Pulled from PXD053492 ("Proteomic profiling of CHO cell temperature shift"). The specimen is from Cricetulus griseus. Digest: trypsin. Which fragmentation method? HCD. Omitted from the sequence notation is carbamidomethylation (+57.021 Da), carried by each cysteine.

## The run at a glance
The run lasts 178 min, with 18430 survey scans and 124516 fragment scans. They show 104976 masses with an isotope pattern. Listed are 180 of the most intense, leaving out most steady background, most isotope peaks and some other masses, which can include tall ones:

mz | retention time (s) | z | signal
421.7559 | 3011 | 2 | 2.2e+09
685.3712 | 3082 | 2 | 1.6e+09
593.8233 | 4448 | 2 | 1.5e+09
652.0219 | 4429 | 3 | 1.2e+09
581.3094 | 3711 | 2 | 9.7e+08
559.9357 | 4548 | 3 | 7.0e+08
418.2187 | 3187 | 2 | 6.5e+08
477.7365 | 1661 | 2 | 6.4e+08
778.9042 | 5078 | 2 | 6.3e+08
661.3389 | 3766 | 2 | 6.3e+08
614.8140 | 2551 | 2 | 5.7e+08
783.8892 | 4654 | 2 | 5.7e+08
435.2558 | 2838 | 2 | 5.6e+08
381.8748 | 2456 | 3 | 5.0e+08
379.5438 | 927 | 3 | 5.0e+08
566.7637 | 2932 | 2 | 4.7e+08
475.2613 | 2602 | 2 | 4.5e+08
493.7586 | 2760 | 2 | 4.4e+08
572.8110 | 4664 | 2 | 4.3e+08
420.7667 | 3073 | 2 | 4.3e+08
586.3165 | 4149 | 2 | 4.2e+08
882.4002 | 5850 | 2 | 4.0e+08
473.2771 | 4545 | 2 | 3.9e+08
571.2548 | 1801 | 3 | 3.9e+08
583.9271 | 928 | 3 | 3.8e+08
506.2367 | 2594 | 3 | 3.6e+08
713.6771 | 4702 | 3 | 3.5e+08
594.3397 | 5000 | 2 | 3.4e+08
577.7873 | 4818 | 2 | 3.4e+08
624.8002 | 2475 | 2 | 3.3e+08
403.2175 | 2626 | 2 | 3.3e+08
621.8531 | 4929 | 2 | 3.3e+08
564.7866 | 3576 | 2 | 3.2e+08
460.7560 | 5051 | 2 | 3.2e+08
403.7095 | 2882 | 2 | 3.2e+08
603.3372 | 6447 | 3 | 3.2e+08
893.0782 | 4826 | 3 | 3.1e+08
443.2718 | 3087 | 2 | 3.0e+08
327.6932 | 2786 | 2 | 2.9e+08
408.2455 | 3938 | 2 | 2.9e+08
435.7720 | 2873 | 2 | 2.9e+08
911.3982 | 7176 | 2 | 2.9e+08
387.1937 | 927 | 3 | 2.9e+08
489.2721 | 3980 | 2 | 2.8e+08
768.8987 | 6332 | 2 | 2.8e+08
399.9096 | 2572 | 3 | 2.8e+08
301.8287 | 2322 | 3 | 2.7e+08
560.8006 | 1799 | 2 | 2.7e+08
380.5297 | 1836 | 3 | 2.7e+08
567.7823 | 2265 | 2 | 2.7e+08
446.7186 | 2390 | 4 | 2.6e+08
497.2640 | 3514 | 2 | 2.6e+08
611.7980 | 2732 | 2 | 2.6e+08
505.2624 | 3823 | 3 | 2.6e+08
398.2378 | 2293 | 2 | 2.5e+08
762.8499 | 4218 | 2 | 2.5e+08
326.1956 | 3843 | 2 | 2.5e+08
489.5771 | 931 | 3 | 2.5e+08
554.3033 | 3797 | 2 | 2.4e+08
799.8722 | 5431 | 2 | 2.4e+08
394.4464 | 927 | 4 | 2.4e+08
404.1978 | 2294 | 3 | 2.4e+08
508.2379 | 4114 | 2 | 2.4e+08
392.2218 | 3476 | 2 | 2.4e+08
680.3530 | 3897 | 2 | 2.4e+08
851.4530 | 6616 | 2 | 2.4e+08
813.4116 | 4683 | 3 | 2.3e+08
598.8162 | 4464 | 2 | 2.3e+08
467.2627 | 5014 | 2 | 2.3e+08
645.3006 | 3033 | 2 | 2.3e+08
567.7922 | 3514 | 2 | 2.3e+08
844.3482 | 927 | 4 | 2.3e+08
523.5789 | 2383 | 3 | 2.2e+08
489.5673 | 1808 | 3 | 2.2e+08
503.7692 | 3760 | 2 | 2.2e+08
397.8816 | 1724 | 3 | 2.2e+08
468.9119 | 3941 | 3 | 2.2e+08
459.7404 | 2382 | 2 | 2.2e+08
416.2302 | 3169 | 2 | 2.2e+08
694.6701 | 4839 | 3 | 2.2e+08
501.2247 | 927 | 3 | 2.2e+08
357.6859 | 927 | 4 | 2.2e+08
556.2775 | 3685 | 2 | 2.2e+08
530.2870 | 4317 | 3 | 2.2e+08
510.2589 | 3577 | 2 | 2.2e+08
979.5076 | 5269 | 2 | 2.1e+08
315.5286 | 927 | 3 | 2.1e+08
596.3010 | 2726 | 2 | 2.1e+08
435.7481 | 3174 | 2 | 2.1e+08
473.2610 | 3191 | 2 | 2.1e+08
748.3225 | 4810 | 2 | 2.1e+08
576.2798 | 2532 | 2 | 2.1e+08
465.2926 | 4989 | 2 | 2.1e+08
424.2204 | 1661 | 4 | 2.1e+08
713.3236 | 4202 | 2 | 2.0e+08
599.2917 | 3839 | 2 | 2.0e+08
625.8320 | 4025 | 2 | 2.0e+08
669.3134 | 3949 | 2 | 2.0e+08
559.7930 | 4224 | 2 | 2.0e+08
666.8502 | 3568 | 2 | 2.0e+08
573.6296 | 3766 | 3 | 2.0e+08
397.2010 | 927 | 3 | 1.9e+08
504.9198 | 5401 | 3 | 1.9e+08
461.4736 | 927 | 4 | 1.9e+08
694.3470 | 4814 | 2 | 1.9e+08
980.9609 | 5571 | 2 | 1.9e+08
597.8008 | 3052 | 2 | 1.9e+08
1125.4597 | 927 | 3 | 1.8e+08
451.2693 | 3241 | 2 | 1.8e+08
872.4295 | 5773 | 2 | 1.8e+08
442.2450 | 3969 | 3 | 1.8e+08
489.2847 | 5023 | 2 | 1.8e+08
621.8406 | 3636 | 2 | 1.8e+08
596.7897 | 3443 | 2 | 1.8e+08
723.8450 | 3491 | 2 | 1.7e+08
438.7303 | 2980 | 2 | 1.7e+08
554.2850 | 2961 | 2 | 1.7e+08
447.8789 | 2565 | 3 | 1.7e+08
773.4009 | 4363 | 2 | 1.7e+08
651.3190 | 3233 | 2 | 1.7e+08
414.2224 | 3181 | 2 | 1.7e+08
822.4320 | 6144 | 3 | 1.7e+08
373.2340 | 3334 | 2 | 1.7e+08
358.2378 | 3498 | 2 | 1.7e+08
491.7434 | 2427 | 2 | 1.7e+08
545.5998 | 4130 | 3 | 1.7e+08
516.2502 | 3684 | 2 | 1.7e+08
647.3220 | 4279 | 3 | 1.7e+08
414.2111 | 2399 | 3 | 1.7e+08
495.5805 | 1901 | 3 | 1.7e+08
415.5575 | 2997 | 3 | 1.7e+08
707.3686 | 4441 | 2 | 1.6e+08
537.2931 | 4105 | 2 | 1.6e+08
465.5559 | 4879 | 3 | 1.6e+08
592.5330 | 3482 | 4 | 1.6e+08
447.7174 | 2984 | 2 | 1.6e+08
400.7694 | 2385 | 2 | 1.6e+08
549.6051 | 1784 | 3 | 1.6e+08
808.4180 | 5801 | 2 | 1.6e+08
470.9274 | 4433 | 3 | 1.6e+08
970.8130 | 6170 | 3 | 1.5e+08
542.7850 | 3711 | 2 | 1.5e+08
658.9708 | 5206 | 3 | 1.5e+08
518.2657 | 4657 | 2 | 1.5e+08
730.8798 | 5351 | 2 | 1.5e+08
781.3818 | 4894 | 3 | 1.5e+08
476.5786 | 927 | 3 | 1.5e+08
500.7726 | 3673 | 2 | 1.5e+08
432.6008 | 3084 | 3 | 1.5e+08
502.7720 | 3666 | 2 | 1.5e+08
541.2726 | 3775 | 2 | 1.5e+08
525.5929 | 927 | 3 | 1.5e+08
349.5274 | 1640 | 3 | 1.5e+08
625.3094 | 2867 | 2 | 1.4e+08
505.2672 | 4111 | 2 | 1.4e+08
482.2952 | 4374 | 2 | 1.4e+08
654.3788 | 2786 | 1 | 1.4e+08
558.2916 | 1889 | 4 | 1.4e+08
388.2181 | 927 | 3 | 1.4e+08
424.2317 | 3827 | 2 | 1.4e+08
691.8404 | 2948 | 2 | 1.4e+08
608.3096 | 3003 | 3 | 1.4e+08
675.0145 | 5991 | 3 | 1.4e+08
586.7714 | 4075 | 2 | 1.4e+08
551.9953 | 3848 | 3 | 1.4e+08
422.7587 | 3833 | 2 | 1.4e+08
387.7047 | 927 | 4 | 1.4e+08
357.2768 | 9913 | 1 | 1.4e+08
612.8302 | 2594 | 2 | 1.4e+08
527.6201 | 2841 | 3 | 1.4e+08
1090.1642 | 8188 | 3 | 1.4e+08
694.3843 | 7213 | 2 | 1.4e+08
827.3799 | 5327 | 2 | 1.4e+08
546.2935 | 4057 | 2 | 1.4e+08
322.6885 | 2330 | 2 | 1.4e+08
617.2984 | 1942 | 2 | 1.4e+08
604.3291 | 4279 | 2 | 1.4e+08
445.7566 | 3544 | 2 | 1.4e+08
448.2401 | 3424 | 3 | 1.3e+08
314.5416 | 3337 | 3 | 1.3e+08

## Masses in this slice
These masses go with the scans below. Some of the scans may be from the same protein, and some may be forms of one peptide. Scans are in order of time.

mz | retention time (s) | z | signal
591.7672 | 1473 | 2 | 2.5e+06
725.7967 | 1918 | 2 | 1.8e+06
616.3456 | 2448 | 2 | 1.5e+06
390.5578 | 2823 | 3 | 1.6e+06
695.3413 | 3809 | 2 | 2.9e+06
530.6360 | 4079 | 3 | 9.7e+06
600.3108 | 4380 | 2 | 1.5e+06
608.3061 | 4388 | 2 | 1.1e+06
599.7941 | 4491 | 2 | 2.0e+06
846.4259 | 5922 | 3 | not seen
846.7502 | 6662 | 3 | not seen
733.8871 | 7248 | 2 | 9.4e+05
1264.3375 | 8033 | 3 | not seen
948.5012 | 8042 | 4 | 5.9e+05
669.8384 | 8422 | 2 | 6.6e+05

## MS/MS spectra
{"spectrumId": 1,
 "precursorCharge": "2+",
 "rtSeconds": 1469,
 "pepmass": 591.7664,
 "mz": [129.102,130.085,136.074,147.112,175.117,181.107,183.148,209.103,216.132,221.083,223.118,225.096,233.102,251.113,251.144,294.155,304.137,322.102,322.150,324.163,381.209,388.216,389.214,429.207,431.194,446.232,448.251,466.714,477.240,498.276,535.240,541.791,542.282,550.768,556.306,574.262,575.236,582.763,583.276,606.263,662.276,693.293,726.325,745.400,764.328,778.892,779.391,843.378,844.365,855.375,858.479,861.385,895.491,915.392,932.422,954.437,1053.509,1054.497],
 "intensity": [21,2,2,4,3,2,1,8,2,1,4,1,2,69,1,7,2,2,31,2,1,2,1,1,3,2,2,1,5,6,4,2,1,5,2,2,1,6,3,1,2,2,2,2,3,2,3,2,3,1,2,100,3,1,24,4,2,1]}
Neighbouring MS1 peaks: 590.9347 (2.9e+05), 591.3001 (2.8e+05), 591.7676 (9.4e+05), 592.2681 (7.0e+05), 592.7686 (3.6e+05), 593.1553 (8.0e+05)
Peptide: (+42.01)-AHAPASCPSSR (99%)
Protein: GDP-mannose 4,6 dehydratase (GMDS, Q8K3X3)
Ion assignments:
- 175.117: y1
- 181.107: int. HA-CO
- 209.103: int. HA
- 223.118: a2
- 233.102: b2-H2O
- 251.113: b2
- 294.155: a3
- 304.137: b3-H2O
- 322.150: b3
- 429.207: y4-NH3
- 431.194: y8²⁺
- 446.232: y4
- 466.714: y9²⁺
- 535.240: y10²⁺
- 582.763: p-H2O²⁺
- 606.263: y5
- 693.293: y6
- 764.328: y7
- 843.378: y8-H2O
- 844.365: y8-NH3
- 861.385: y8
- 915.392: y9-NH3
- 932.422: y9
Probably mixed in: KVVETEDAYK/2 at m/z 591.30, with y1 147.112, y3 381.209, y6 726.325, y8 954.437, y9 1053.509

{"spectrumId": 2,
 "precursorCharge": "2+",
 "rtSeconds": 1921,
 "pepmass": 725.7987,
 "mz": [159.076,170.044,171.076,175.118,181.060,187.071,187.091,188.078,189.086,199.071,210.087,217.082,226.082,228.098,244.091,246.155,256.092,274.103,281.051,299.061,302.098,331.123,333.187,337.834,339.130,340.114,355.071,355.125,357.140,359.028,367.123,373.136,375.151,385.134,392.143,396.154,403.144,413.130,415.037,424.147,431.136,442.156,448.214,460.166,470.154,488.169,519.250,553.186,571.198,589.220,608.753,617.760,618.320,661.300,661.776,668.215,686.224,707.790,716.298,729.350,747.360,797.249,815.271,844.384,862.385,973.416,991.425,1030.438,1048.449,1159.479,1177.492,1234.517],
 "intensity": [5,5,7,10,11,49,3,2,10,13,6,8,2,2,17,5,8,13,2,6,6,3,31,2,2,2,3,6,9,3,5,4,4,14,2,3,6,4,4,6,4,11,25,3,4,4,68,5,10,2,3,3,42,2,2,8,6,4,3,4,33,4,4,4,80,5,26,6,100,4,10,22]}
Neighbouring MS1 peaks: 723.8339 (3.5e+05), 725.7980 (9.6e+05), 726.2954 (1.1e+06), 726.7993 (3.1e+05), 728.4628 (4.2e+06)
Peptide: ESGEGEDEVADSAR (99%)
Protein: Leucine rich repeat containing 47 (A0A8C2M7L6)
Ion assignments:
- 159.076: int. SA
- 175.118: y1
- 187.071: int. GE
- 189.086: a2
- 199.071: b2-H2O
- 217.082: b2
- 226.082: int. GEG-H2O
- 244.091: int. GEG
- 246.155: y2
- 256.092: b3-H2O
- 274.103: b3
- 302.098: int. GED
- 331.123: int. SGEG
- 333.187: y3
- 373.136: int. GEGE
- 375.151: a4
- 385.134: b4-H2O
- 403.144: b4
- 431.136: int. EGED
- 442.156: b5-H2O
- 448.214: y4
- 460.166: b5
- 519.250: y5
- 571.198: b6-H2O
- 608.753: y12-H2O²⁺
- 617.760: y12²⁺
- 618.320: y6
- 686.224: b7-H2O
- 729.350: y7-H2O
- 747.360: y7
- 815.271: b8-H2O
- 844.384: y8-H2O
- 862.385: y8
- 973.416: y9-H2O
- 991.425: y9
- 1030.438: y10-H2O
- 1048.449: y10
- 1159.479: y11-H2O
- 1177.492: y11
- 1234.517: y12

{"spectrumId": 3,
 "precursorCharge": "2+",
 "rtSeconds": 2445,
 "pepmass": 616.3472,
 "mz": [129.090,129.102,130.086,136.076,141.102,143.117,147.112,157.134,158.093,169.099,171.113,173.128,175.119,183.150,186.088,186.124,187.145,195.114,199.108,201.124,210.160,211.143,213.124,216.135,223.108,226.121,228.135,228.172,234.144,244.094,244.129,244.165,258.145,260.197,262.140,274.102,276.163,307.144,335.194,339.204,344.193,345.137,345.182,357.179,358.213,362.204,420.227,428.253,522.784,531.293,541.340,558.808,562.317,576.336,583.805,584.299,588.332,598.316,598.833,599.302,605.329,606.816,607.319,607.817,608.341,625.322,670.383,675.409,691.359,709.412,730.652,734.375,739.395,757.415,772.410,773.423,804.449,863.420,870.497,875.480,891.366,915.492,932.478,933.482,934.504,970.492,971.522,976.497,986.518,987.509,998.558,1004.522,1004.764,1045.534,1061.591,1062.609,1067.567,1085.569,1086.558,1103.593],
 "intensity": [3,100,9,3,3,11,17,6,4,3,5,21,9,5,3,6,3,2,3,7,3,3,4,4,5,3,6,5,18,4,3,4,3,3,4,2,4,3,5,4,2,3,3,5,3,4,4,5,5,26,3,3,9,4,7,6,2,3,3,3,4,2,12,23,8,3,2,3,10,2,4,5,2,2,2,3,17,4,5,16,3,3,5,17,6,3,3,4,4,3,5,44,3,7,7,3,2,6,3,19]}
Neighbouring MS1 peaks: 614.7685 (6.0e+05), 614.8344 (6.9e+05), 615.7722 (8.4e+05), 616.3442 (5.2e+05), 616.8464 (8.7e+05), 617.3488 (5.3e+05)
Peptide: KVEALESLQSK (99%)
Protein: Mitofusin-2 (Mfn2, G3IIE6)
Ion assignments:
- 129.102: y1-H2O
- 130.086: y1-NH3
- 147.112: y1
- 210.160: b2-H2O
- 211.143: b2-NH3
- 216.135: y2-H2O
- 228.172: b2
- 234.144: y2
- 339.204: b3-H2O
- 344.193: y3-H2O
- 345.182: y3-NH3
- 362.204: y3
- 428.253: b4
- 541.340: b5
- 562.317: y5
- 670.383: b6
- 691.359: y6
- 739.395: b7-H2O
- 757.415: b7
- 804.449: y7
- 870.497: b8
- 875.480: y8
- 986.518: y9-H2O
- 987.509: y9-NH3
- 998.558: b9
- 1004.522: y9
- 1067.567: b10-H2O
- 1085.569: b10
- 1086.558: y10-NH3
- 1103.593: y10

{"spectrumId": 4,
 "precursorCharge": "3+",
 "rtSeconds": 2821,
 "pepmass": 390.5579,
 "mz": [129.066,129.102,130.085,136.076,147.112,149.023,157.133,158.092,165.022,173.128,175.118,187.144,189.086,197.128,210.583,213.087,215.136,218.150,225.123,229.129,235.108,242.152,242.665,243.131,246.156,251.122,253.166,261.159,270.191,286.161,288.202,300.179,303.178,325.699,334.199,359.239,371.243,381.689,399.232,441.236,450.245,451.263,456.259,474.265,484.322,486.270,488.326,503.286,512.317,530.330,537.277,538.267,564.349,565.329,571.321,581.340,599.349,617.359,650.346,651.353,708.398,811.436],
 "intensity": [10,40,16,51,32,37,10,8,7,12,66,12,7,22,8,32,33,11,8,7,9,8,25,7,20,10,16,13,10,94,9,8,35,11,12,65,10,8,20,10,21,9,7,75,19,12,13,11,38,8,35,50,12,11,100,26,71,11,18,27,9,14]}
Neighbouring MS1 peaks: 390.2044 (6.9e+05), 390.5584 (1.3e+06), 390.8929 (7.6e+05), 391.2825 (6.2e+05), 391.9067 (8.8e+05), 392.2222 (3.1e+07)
Peptide: LRELSPDIAR (99%)
Protein: Leucine rich repeat containing 47 (A0A8C2M7L6)
Ion assignments:
- 158.092: y1-NH3
- 175.118: y1
- 213.087: int. PD
- 229.129: y2-NH3
- 246.156: y2
- 253.166: b2-NH3
- 270.191: b2
- 286.161: y5²⁺
- 300.179: b5²⁺
- 359.239: y3
- 371.243: a3
- 399.232: b3
- 456.259: y4-H2O
- 474.265: y4
- 484.322: a4
- 512.317: b4
- 571.321: y5
- 581.340: b5-H2O
- 599.349: b5
- 811.436: b7

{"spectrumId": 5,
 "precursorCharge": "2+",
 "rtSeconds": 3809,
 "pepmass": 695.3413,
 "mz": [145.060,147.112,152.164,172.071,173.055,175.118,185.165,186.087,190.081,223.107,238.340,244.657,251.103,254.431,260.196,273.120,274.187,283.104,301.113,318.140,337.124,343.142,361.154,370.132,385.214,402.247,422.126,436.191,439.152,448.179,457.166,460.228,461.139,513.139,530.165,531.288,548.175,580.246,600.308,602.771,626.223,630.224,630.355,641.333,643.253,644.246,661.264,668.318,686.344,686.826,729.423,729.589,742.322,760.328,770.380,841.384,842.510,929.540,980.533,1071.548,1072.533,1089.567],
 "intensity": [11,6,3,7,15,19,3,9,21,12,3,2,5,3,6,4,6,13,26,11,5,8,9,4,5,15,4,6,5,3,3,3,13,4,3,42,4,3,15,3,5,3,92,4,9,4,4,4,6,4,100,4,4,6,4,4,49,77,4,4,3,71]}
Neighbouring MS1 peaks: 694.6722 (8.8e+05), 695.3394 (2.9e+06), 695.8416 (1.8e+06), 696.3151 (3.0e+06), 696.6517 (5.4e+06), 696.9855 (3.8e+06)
Peptide: DGQCSLVVEQVR (99%)
Protein: Leucine rich repeat containing 47 (A0A8C2M7L6)
Ion assignments:
- 145.060: a2
- 173.055: b2
- 175.118: y1
- 186.087: int. GQ
- 273.120: a3
- 274.187: y2
- 283.104: b3-H2O
- 301.113: b3
- 343.142: int. CSL-H2O
- 361.154: int. CSL
- 385.214: y3-NH3
- 402.247: y3
- 461.139: b4
- 530.165: b5-H2O
- 531.288: y4
- 548.175: b5
- 600.308: y10-H2O²⁺
- 630.355: y5
- 643.253: b6-H2O
- 661.264: b6
- 686.826: p-NH3²⁺
- 729.423: y6
- 742.322: b7-H2O
- 760.328: b7
- 841.384: b8-H2O
- 842.510: y7
- 929.540: y8
- 1089.567: y9

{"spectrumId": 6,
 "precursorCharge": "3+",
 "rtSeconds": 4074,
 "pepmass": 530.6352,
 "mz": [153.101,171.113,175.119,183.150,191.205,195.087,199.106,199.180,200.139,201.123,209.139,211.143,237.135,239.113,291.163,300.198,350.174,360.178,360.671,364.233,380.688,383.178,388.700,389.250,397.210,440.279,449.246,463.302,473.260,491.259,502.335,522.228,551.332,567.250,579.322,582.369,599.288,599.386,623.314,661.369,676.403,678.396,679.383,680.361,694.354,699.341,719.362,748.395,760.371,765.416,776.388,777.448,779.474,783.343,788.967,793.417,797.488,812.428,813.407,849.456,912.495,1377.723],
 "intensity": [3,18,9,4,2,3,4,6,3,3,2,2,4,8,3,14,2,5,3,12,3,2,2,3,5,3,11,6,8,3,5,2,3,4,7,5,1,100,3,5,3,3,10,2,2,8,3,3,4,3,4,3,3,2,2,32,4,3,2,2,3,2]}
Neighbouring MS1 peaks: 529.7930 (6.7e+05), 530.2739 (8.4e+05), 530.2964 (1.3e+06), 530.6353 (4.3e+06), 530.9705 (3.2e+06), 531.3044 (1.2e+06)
Peptide: ILHVSENPTPLTIR (99%)
Protein: Leucine rich repeat containing 47 (A0A8C2M7L6)
Ion assignments:
- 171.113: int. PT-CO
- 175.119: y1
- 183.150: int. PL-CO
- 199.106: int. PT
- 199.180: a2
- 209.139: int. HV-CO
- 211.143: int. PL
- 237.135: int. HV
- 300.198: y5²⁺
- 364.233: b3
- 388.700: b7-NH3²⁺
- 389.250: y3
- 397.210: b7²⁺
- 463.302: b4
- 502.335: y4
- 582.369: y5-NH3
- 599.386: y5
- 661.369: b6-H2O
- 679.383: b6
- 776.388: b7-NH3
- 779.474: y7-H2O
- 793.417: b7
- 797.488: y7

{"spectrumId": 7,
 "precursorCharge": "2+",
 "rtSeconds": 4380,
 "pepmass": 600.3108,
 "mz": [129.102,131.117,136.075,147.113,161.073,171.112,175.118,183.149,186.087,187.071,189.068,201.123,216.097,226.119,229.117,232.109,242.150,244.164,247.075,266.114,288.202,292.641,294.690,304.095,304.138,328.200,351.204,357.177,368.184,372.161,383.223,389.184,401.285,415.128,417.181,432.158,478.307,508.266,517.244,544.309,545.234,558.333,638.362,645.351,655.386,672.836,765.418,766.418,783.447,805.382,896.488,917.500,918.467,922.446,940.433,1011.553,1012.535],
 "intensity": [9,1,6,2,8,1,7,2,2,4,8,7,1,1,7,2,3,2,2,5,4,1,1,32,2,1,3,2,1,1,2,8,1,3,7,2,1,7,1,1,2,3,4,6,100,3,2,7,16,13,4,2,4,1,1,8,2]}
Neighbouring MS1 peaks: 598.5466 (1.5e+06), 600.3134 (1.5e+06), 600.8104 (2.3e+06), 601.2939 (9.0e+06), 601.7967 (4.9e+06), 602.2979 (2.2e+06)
Peptide: GMDLQPGNVLR (99%)
Protein: Leucine rich repeat containing 47 (A0A8C2M7L6)
Ion assignments:
- 161.073: a2
- 175.118: y1
- 189.068: b2
- 201.123: int. DL-CO
- 226.119: int. QP
- 229.117: int. DL
- 242.150: int. LQ
- 247.075: int. MD
- 288.202: y2
- 304.095: b3
- 328.200: y6²⁺
- 357.177: int. DLQ
- 389.184: a4
- 417.181: b4
- 517.244: a5
- 545.234: b5
- 558.333: y5
- 638.362: y6-NH3
- 655.386: y6
- 766.418: y7-NH3
- 783.447: y7
- 1011.553: y9
Probably mixed in: EGPLCDELIR/2 at m/z 601.29, with b2 187.071, y3 401.285, y5 645.351, y6 805.382, y7 918.467

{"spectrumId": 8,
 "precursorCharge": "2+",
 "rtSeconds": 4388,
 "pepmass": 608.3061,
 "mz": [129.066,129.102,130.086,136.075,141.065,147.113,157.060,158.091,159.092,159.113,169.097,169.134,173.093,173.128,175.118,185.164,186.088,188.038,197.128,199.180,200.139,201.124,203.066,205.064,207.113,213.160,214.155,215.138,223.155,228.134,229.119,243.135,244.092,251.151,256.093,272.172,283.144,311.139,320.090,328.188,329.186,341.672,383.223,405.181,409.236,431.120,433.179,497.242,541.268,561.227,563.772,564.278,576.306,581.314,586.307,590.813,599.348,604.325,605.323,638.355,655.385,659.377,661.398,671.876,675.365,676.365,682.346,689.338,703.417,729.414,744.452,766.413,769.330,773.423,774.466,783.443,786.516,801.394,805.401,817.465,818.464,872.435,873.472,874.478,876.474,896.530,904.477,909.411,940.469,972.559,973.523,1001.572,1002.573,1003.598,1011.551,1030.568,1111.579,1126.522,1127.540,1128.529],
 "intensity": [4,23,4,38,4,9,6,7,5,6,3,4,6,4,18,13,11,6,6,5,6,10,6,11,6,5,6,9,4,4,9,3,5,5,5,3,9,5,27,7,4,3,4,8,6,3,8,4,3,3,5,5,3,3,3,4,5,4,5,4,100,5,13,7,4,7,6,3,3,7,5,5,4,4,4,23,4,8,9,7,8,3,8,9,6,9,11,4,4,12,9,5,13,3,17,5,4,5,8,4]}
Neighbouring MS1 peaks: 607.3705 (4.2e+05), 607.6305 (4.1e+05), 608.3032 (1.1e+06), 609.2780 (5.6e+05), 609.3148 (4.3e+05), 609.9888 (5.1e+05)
Relative to scan 7, this peptide measures about 15.99 Da heavier. The peaks in common include that scan's y1, y6, y7 and y9. Shifted by that mass: that scan's b2 to 205.064, b3 to 320.090, b4 to 433.179, b5 to 561.227.
Peptide: GM(+15.99)DLQPGNVLR (99%)
Protein: Leucine rich repeat containing 47 (A0A8C2M7L6)
Ion assignments:
- 141.065: b2-CH4SO
- 158.091: y1-NH3
- 175.118: y1
- 205.064: b2
- 256.093: b3-CH4SO
- 320.090: b3
- 405.181: a4
- 433.179: b4
- 561.227: b5
- 576.306: p-CH4SO²⁺
- 638.355: y6-NH3
- 655.385: y6
- 766.413: y7-NH3
- 783.443: y7
- 896.530: y8
- 1011.551: y9

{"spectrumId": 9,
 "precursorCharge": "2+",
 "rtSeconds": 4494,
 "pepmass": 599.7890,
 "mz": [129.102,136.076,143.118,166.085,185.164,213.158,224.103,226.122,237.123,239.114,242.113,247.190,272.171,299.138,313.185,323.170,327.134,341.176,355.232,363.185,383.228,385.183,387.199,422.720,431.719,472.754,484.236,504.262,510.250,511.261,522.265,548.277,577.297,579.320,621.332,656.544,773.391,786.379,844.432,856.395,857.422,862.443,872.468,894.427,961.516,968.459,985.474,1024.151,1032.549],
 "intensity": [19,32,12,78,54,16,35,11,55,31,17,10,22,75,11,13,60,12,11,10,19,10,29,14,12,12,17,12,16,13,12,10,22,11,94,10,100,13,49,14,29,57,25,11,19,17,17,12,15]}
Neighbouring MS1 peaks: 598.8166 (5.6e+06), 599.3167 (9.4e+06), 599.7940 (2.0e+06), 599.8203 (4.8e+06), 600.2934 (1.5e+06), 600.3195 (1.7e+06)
Peptide: YYVPQFEPR (85%)
Protein: Small ribosomal subunit protein mS40 (Mrps18b, A0A061IKJ3)
Ion assignments:
- 136.076: immonium Y
- 272.171: y2
- 299.138: a2
- 327.134: b2
- 387.199: y6²⁺
- 548.277: y4
- 773.391: y6
- 872.468: y7

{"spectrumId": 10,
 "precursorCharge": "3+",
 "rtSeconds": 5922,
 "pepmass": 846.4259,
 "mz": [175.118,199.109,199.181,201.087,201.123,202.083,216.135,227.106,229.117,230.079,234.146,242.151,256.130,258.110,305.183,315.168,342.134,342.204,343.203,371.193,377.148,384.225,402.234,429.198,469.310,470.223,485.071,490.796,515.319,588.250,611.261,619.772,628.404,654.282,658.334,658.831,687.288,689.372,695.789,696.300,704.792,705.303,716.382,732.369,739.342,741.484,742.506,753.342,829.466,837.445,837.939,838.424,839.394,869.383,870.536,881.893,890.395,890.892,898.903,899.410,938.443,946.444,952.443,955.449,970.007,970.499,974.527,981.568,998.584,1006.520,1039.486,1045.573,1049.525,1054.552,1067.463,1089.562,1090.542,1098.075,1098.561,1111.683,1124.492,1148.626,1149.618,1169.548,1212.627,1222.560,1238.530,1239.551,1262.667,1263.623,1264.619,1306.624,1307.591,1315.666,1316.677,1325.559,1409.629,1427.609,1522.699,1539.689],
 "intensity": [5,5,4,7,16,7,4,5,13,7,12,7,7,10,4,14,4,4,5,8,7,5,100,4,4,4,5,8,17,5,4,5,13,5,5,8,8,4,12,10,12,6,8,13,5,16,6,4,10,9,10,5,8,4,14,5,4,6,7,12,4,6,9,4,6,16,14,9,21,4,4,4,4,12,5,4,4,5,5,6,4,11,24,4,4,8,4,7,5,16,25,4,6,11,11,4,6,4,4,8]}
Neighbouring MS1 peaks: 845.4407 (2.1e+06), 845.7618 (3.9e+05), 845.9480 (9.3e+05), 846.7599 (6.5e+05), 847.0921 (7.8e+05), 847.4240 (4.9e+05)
Peptide: NGPGFHNDIDGNSTIQELLIPASK (99%)
Protein: Far upstream element-binding protein 3 isoform X3 (Fubp3, A0A9J7G9H8)
Ion assignments:
- 216.135: y2-H2O
- 234.146: y2
- 256.130: int. PAS
- 305.183: y3
- 371.193: int. IQE
- 384.225: y4-H2O
- 402.234: y4
- 490.796: y9-H2O²⁺
- 515.319: y5
- 611.261: b12-NH3²⁺
- 619.772: b12²⁺
- 628.404: y6
- 654.282: b13-H2O²⁺
- 704.792: b14-H2O²⁺
- 705.303: b14-NH3²⁺
- 741.484: y7
- 870.536: y8
- 890.395: b17-NH3²⁺
- 890.892: b17-NH3²⁺ 13C
- 898.903: b17²⁺
- 899.410: b17²⁺ 13C
- 946.444: b18-H2O²⁺
- 952.443: b9
- 955.449: b18²⁺
- 981.568: y9-NH3
- 998.584: y9
- 1067.463: b10
- 1098.075: y20-NH3²⁺
- 1111.683: y10
- 1124.492: b11
- 1238.530: b12
- 1325.559: b13
- 1539.689: b15

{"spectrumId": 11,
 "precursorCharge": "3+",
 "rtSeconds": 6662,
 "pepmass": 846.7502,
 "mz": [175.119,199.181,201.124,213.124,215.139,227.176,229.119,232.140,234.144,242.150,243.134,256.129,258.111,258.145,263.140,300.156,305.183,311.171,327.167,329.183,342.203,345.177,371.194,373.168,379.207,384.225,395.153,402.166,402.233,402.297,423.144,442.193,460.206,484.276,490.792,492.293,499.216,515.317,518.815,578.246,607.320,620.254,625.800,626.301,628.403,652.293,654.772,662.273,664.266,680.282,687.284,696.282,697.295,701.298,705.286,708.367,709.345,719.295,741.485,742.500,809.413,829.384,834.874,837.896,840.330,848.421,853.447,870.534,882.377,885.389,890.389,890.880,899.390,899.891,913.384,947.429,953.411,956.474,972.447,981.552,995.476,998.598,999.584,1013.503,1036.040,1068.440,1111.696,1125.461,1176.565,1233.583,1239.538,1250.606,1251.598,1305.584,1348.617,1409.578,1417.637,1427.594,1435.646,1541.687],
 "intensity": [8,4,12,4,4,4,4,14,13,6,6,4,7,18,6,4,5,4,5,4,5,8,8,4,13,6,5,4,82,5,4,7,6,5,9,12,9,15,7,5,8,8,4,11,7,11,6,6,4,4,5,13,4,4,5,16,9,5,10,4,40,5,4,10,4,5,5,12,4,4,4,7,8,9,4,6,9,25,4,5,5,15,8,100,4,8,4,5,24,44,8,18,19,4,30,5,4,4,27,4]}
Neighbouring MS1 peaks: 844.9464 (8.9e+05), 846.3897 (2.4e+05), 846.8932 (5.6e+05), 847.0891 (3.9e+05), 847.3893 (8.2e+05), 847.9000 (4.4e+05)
Relative to scan 10, the neutral mass is about 0.97 Da heavier. Recurring here: scan 10's y2, y3, y4, y5, y6, y7, y8 and y9. Moved by the same mass, divided by the ion's charge: scan 10's b9 to 953.411, b10 to 1068.440, b11 to 1125.461, b12²⁺ to 620.254, b17²⁺ to 899.390.
Peptide: N(+0.98)GPGFHNDIDGNSTIQELLIPASK (85%) or NGPGFHN(+0.98)DIDGNSTIQELLIPASK (10%)
The doubt is over which residue is modified.
Protein: Far upstream element-binding protein 3 isoform X3 (Fubp3, A0A9J7G9H8)
Ion assignments for the first candidate:
- 234.144: y2
- 256.129: int. PAS
- 305.183: y3
- 371.194: int. IQE
- 384.225: y4-H2O
- 402.233: y4
- 484.276: int. IQEL
- 490.792: y9-H2O²⁺
- 515.317: y5
- 620.254: b12²⁺
- 628.403: y6
- 654.772: b13-H2O²⁺
- 705.286: b14-H2O²⁺
- 741.485: y7
- 834.874: b16²⁺
- 840.330: b8
- 870.534: y8
- 890.389: b17-H2O²⁺
- 890.880: b17-NH3²⁺
- 899.390: b17²⁺
- 899.891: b17²⁺ 13C
- 947.429: b18-NH3²⁺
- 953.411: b9
- 981.552: y9-NH3
- 998.598: y9
- 1068.440: b10
- 1125.461: b11
- 1409.578: b14-H2O
- 1427.594: b14

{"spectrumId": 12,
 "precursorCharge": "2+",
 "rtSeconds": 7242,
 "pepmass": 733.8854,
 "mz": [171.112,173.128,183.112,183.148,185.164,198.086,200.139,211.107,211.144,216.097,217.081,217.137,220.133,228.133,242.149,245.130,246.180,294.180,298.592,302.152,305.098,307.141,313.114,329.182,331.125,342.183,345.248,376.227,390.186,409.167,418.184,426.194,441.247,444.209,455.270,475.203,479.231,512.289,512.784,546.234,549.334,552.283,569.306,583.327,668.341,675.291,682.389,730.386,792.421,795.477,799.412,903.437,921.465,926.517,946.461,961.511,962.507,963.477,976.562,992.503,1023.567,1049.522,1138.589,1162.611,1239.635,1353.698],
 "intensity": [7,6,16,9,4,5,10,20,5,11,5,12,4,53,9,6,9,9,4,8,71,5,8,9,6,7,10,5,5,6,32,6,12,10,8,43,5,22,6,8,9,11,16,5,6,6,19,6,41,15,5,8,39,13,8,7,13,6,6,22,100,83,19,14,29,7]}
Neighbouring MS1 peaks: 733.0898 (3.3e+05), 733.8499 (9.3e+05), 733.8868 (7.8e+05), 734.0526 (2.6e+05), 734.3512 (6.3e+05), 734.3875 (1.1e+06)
Peptide: LNTDPMLLQFFK (99%)
Protein: Ubiquitin carboxyl-terminal hydrolase 7 (Usp7, A0A8C2MFA7)
Ion assignments:
- 200.139: a2
- 211.107: b2-NH3
- 228.133: b2
- 294.180: y2
- 313.114: int. NTD-H2O
- 329.182: b3
- 331.125: int. NTD
- 342.183: int. PML
- 426.194: b4-H2O
- 441.247: y3
- 444.209: b4
- 455.270: int. PMLL
- 512.289: y8²⁺
- 552.283: y4-NH3
- 569.306: y4
- 583.327: int. PMLLQ
- 668.341: y11-H2O²⁺
- 682.389: y5
- 795.477: y6
- 926.517: y7
- 1023.567: y8
- 1138.589: y9
- 1239.635: y10
- 1353.698: y11

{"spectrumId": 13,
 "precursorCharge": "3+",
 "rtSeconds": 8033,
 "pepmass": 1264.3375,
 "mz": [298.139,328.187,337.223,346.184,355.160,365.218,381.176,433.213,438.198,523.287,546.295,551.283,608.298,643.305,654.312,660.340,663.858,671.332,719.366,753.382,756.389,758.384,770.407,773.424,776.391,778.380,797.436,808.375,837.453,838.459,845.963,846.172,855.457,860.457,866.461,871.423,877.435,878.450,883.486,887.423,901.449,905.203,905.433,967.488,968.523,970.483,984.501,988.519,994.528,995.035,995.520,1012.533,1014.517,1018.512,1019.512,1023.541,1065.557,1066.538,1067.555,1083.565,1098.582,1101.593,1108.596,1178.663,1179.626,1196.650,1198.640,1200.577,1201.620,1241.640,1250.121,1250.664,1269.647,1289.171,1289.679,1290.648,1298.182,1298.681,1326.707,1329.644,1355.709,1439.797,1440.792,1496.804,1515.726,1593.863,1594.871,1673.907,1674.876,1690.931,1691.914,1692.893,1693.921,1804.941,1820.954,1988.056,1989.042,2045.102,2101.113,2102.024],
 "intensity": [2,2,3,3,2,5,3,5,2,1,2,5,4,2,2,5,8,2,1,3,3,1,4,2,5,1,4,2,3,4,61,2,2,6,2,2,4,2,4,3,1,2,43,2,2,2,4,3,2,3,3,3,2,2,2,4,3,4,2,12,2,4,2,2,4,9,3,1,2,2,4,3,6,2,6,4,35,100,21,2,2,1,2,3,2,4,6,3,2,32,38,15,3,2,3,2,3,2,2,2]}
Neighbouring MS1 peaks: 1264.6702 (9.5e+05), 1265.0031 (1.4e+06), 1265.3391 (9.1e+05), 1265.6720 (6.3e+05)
Peptide: VLDLSGNALEALPPGEGLGPAEPPGLPQLQSLNLSGNR (99%)
Protein: Leucine rich repeat containing 47 (A0A8C2M7L6)
Ion assignments:
- 298.139: int. PAE
- 328.187: b3
- 346.184: y3
- 355.160: int. GPAE
- 365.218: int. LPPG
- 381.176: int. PPGE
- 433.213: y4
- 438.198: int. PPGEG
- 546.295: y5
- 551.283: int. PPGEGL
- 643.305: y6-NH3
- 660.340: y6
- 663.858: y12²⁺
- 753.382: b8-NH3
- 756.389: y7-NH3
- 770.407: b8
- 773.424: y7
- 797.436: y15²⁺
- 837.453: y16-NH3²⁺
- 845.963: y16²⁺
- 860.457: y8
- 866.461: b9-NH3
- 883.486: b9
- 988.519: y9
- 994.528: y19²⁺
- 995.035: y19²⁺ 13C
- 1012.533: b10
- 1014.517: y20-NH3²⁺
- 1065.557: b11-H2O
- 1066.538: b11-NH3
- 1083.565: b11
- 1101.593: y10
- 1179.626: b12-NH3
- 1196.650: b12
- 1289.171: y26-H2O²⁺
- 1289.679: y26-NH3²⁺
- 1298.182: y26²⁺
- 1298.681: y26²⁺ 13C
- 1326.707: y12
- 1439.797: y13
- 1440.792: y13 13C
- 1496.804: y14
- 1593.863: y15
- 1594.871: y15 13C
- 1673.907: y16-NH3
- 1690.931: y16
- 1988.056: y19
- 1989.042: y19 13C
- 2045.102: y20

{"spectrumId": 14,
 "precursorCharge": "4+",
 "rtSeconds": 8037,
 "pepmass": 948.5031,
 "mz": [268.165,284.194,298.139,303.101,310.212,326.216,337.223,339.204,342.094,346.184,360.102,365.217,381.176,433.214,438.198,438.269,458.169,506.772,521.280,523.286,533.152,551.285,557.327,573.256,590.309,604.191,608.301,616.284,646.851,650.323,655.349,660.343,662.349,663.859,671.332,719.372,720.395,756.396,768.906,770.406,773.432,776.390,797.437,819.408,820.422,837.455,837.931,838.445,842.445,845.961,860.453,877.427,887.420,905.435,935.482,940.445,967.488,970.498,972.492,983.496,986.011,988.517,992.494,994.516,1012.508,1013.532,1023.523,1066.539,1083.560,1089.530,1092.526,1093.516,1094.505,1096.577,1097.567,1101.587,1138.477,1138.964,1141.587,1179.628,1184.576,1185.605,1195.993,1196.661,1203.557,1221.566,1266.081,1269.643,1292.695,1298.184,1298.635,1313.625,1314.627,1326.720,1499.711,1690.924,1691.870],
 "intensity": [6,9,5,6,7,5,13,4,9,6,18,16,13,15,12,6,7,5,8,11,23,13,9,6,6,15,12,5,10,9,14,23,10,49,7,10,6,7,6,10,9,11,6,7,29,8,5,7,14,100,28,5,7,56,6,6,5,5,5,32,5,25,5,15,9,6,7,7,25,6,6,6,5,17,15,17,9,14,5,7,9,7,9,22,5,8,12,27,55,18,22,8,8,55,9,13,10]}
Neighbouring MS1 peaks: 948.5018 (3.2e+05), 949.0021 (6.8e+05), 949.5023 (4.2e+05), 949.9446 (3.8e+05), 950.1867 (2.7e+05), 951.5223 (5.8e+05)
The same neutral mass as scan 13, in a different charge state and at about the same time. The peaks in common include that scan's y10, y12, y12²⁺, y15²⁺, y16, y16²⁺, y19²⁺ and y26²⁺.
Peptide: VLDLSGNALEALPPGEGLGPAEPPGLPQLQSLNLSGNR (90%)
Protein: Leucine rich repeat containing 47 (A0A8C2M7L6)
Ion assignments:
- 268.165: int. LGP
- 298.139: int. PAE
- 339.204: int. LPQ
- 346.184: y3
- 365.217: int. LPPG
- 381.176: int. PPGE
- 433.214: y4
- 438.198: int. PPGEG
- 551.285: int. PPGEGL
- 655.349: y12-NH3²⁺
- 660.343: y6
- 663.859: y12²⁺
- 720.395: y13²⁺
- 756.396: y7-NH3
- 770.406: b8
- 773.432: y7
- 797.437: y15²⁺
- 837.455: y16-NH3²⁺
- 842.445: y8-H2O
- 845.961: y16²⁺
- 860.453: y8
- 970.498: y9-H2O
- 986.011: y19-NH3²⁺
- 988.517: y9
- 994.516: y19²⁺
- 1066.539: b11-NH3
- 1083.560: b11
- 1101.587: y10
- 1179.628: b12-NH3
- 1196.661: b12
- 1298.184: y26²⁺
- 1326.720: y12
- 1690.924: y16

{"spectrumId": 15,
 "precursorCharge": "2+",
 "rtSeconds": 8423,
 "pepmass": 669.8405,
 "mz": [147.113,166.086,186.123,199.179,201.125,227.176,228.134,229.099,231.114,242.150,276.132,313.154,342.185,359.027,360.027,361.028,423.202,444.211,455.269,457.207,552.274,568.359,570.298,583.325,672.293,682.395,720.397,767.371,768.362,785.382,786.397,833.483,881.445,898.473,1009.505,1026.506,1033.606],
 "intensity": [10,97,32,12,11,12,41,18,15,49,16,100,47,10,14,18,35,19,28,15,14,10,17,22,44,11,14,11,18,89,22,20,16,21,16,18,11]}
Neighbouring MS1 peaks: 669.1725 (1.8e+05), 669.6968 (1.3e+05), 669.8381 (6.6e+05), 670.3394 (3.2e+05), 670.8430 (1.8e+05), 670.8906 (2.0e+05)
Compared with scan 12, this peptide measures about 128.09 Da lighter. Shared peaks include that scan's b2 and b4. Moved by the same mass: scan 12's y2 to 166.086 (y1 here), y3 to 313.154 (y2 here).
Peptide: LNTDPMLLQFF (99%)
Protein: Ubiquitin carboxyl-terminal hydrolase 7 (Usp7, A0A8C2MFA7)
Ion assignments:
- 166.086: y1
- 199.179: int. LL-CO
- 227.176: int. LL
- 228.134: b2
- 229.099: int. PM
- 242.150: int. LQ
- 276.132: int. QF
- 313.154: y2
- 342.185: int. PML
- 423.202: y3-H2O
- 444.211: b4
- 455.269: int. PMLL
- 583.325: int. PMLLQ
- 672.293: b6
- 767.371: b7-H2O
- 768.362: b7-NH3
- 785.382: b7
- 881.445: b8-NH3
- 898.473: b8
- 1009.505: b9-NH3

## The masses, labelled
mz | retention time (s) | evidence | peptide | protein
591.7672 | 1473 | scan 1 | (+42.01)-AHAPASCPSSR | GMDS
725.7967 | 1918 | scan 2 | ESGEGEDEVADSAR | Leucine rich repeat containing 47 (A0A8C2M7L6)
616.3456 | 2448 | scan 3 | KVEALESLQSK | Mfn2
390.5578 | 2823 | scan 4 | LRELSPDIAR | Leucine rich repeat containing 47 (A0A8C2M7L6)
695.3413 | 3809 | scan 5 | DGQCSLVVEQVR | Leucine rich repeat containing 47 (A0A8C2M7L6)
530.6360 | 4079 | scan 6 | ILHVSENPTPLTIR | Leucine rich repeat containing 47 (A0A8C2M7L6)
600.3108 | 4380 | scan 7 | GMDLQPGNVLR | Leucine rich repeat containing 47 (A0A8C2M7L6)
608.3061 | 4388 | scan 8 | GM(+15.99)DLQPGNVLR | Leucine rich repeat containing 47 (A0A8C2M7L6)
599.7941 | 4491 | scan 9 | YYVPQFEPR | Mrps18b
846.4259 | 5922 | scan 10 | NGPGFHNDIDGNSTIQELLIPASK | Fubp3
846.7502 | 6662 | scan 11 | N(+0.98)GPGFHNDIDGNSTIQELLIPASK (site uncertain) | Fubp3
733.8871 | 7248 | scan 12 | LNTDPMLLQFFK | Usp7
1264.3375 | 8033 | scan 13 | VLDLSGNALEALPPGEGLGPAEPPGLPQLQSLNLSGNR | Leucine rich repeat containing 47 (A0A8C2M7L6)
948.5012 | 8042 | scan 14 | VLDLSGNALEALPPGEGLGPAEPPGLPQLQSLNLSGNR | Leucine rich repeat containing 47 (A0A8C2M7L6)
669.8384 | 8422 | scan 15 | LNTDPMLLQFF | Usp7

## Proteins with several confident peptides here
- Scans 2, 4, 5, 6, 7, 8, 13 and 14: 6 peptides of Leucine rich repeat containing 47 (A0A8C2M7L6). These scans cover residues 164-201, 252-261, 351-364, 369-382, 401-411 and 600-611 of its 640 residues.
- Scans 12 and 15: 2 peptides of Ubiquitin carboxyl-terminal hydrolase 7 (Usp7, A0A8C2MFA7). These scans cover residues 857-868 of its 1129 residues.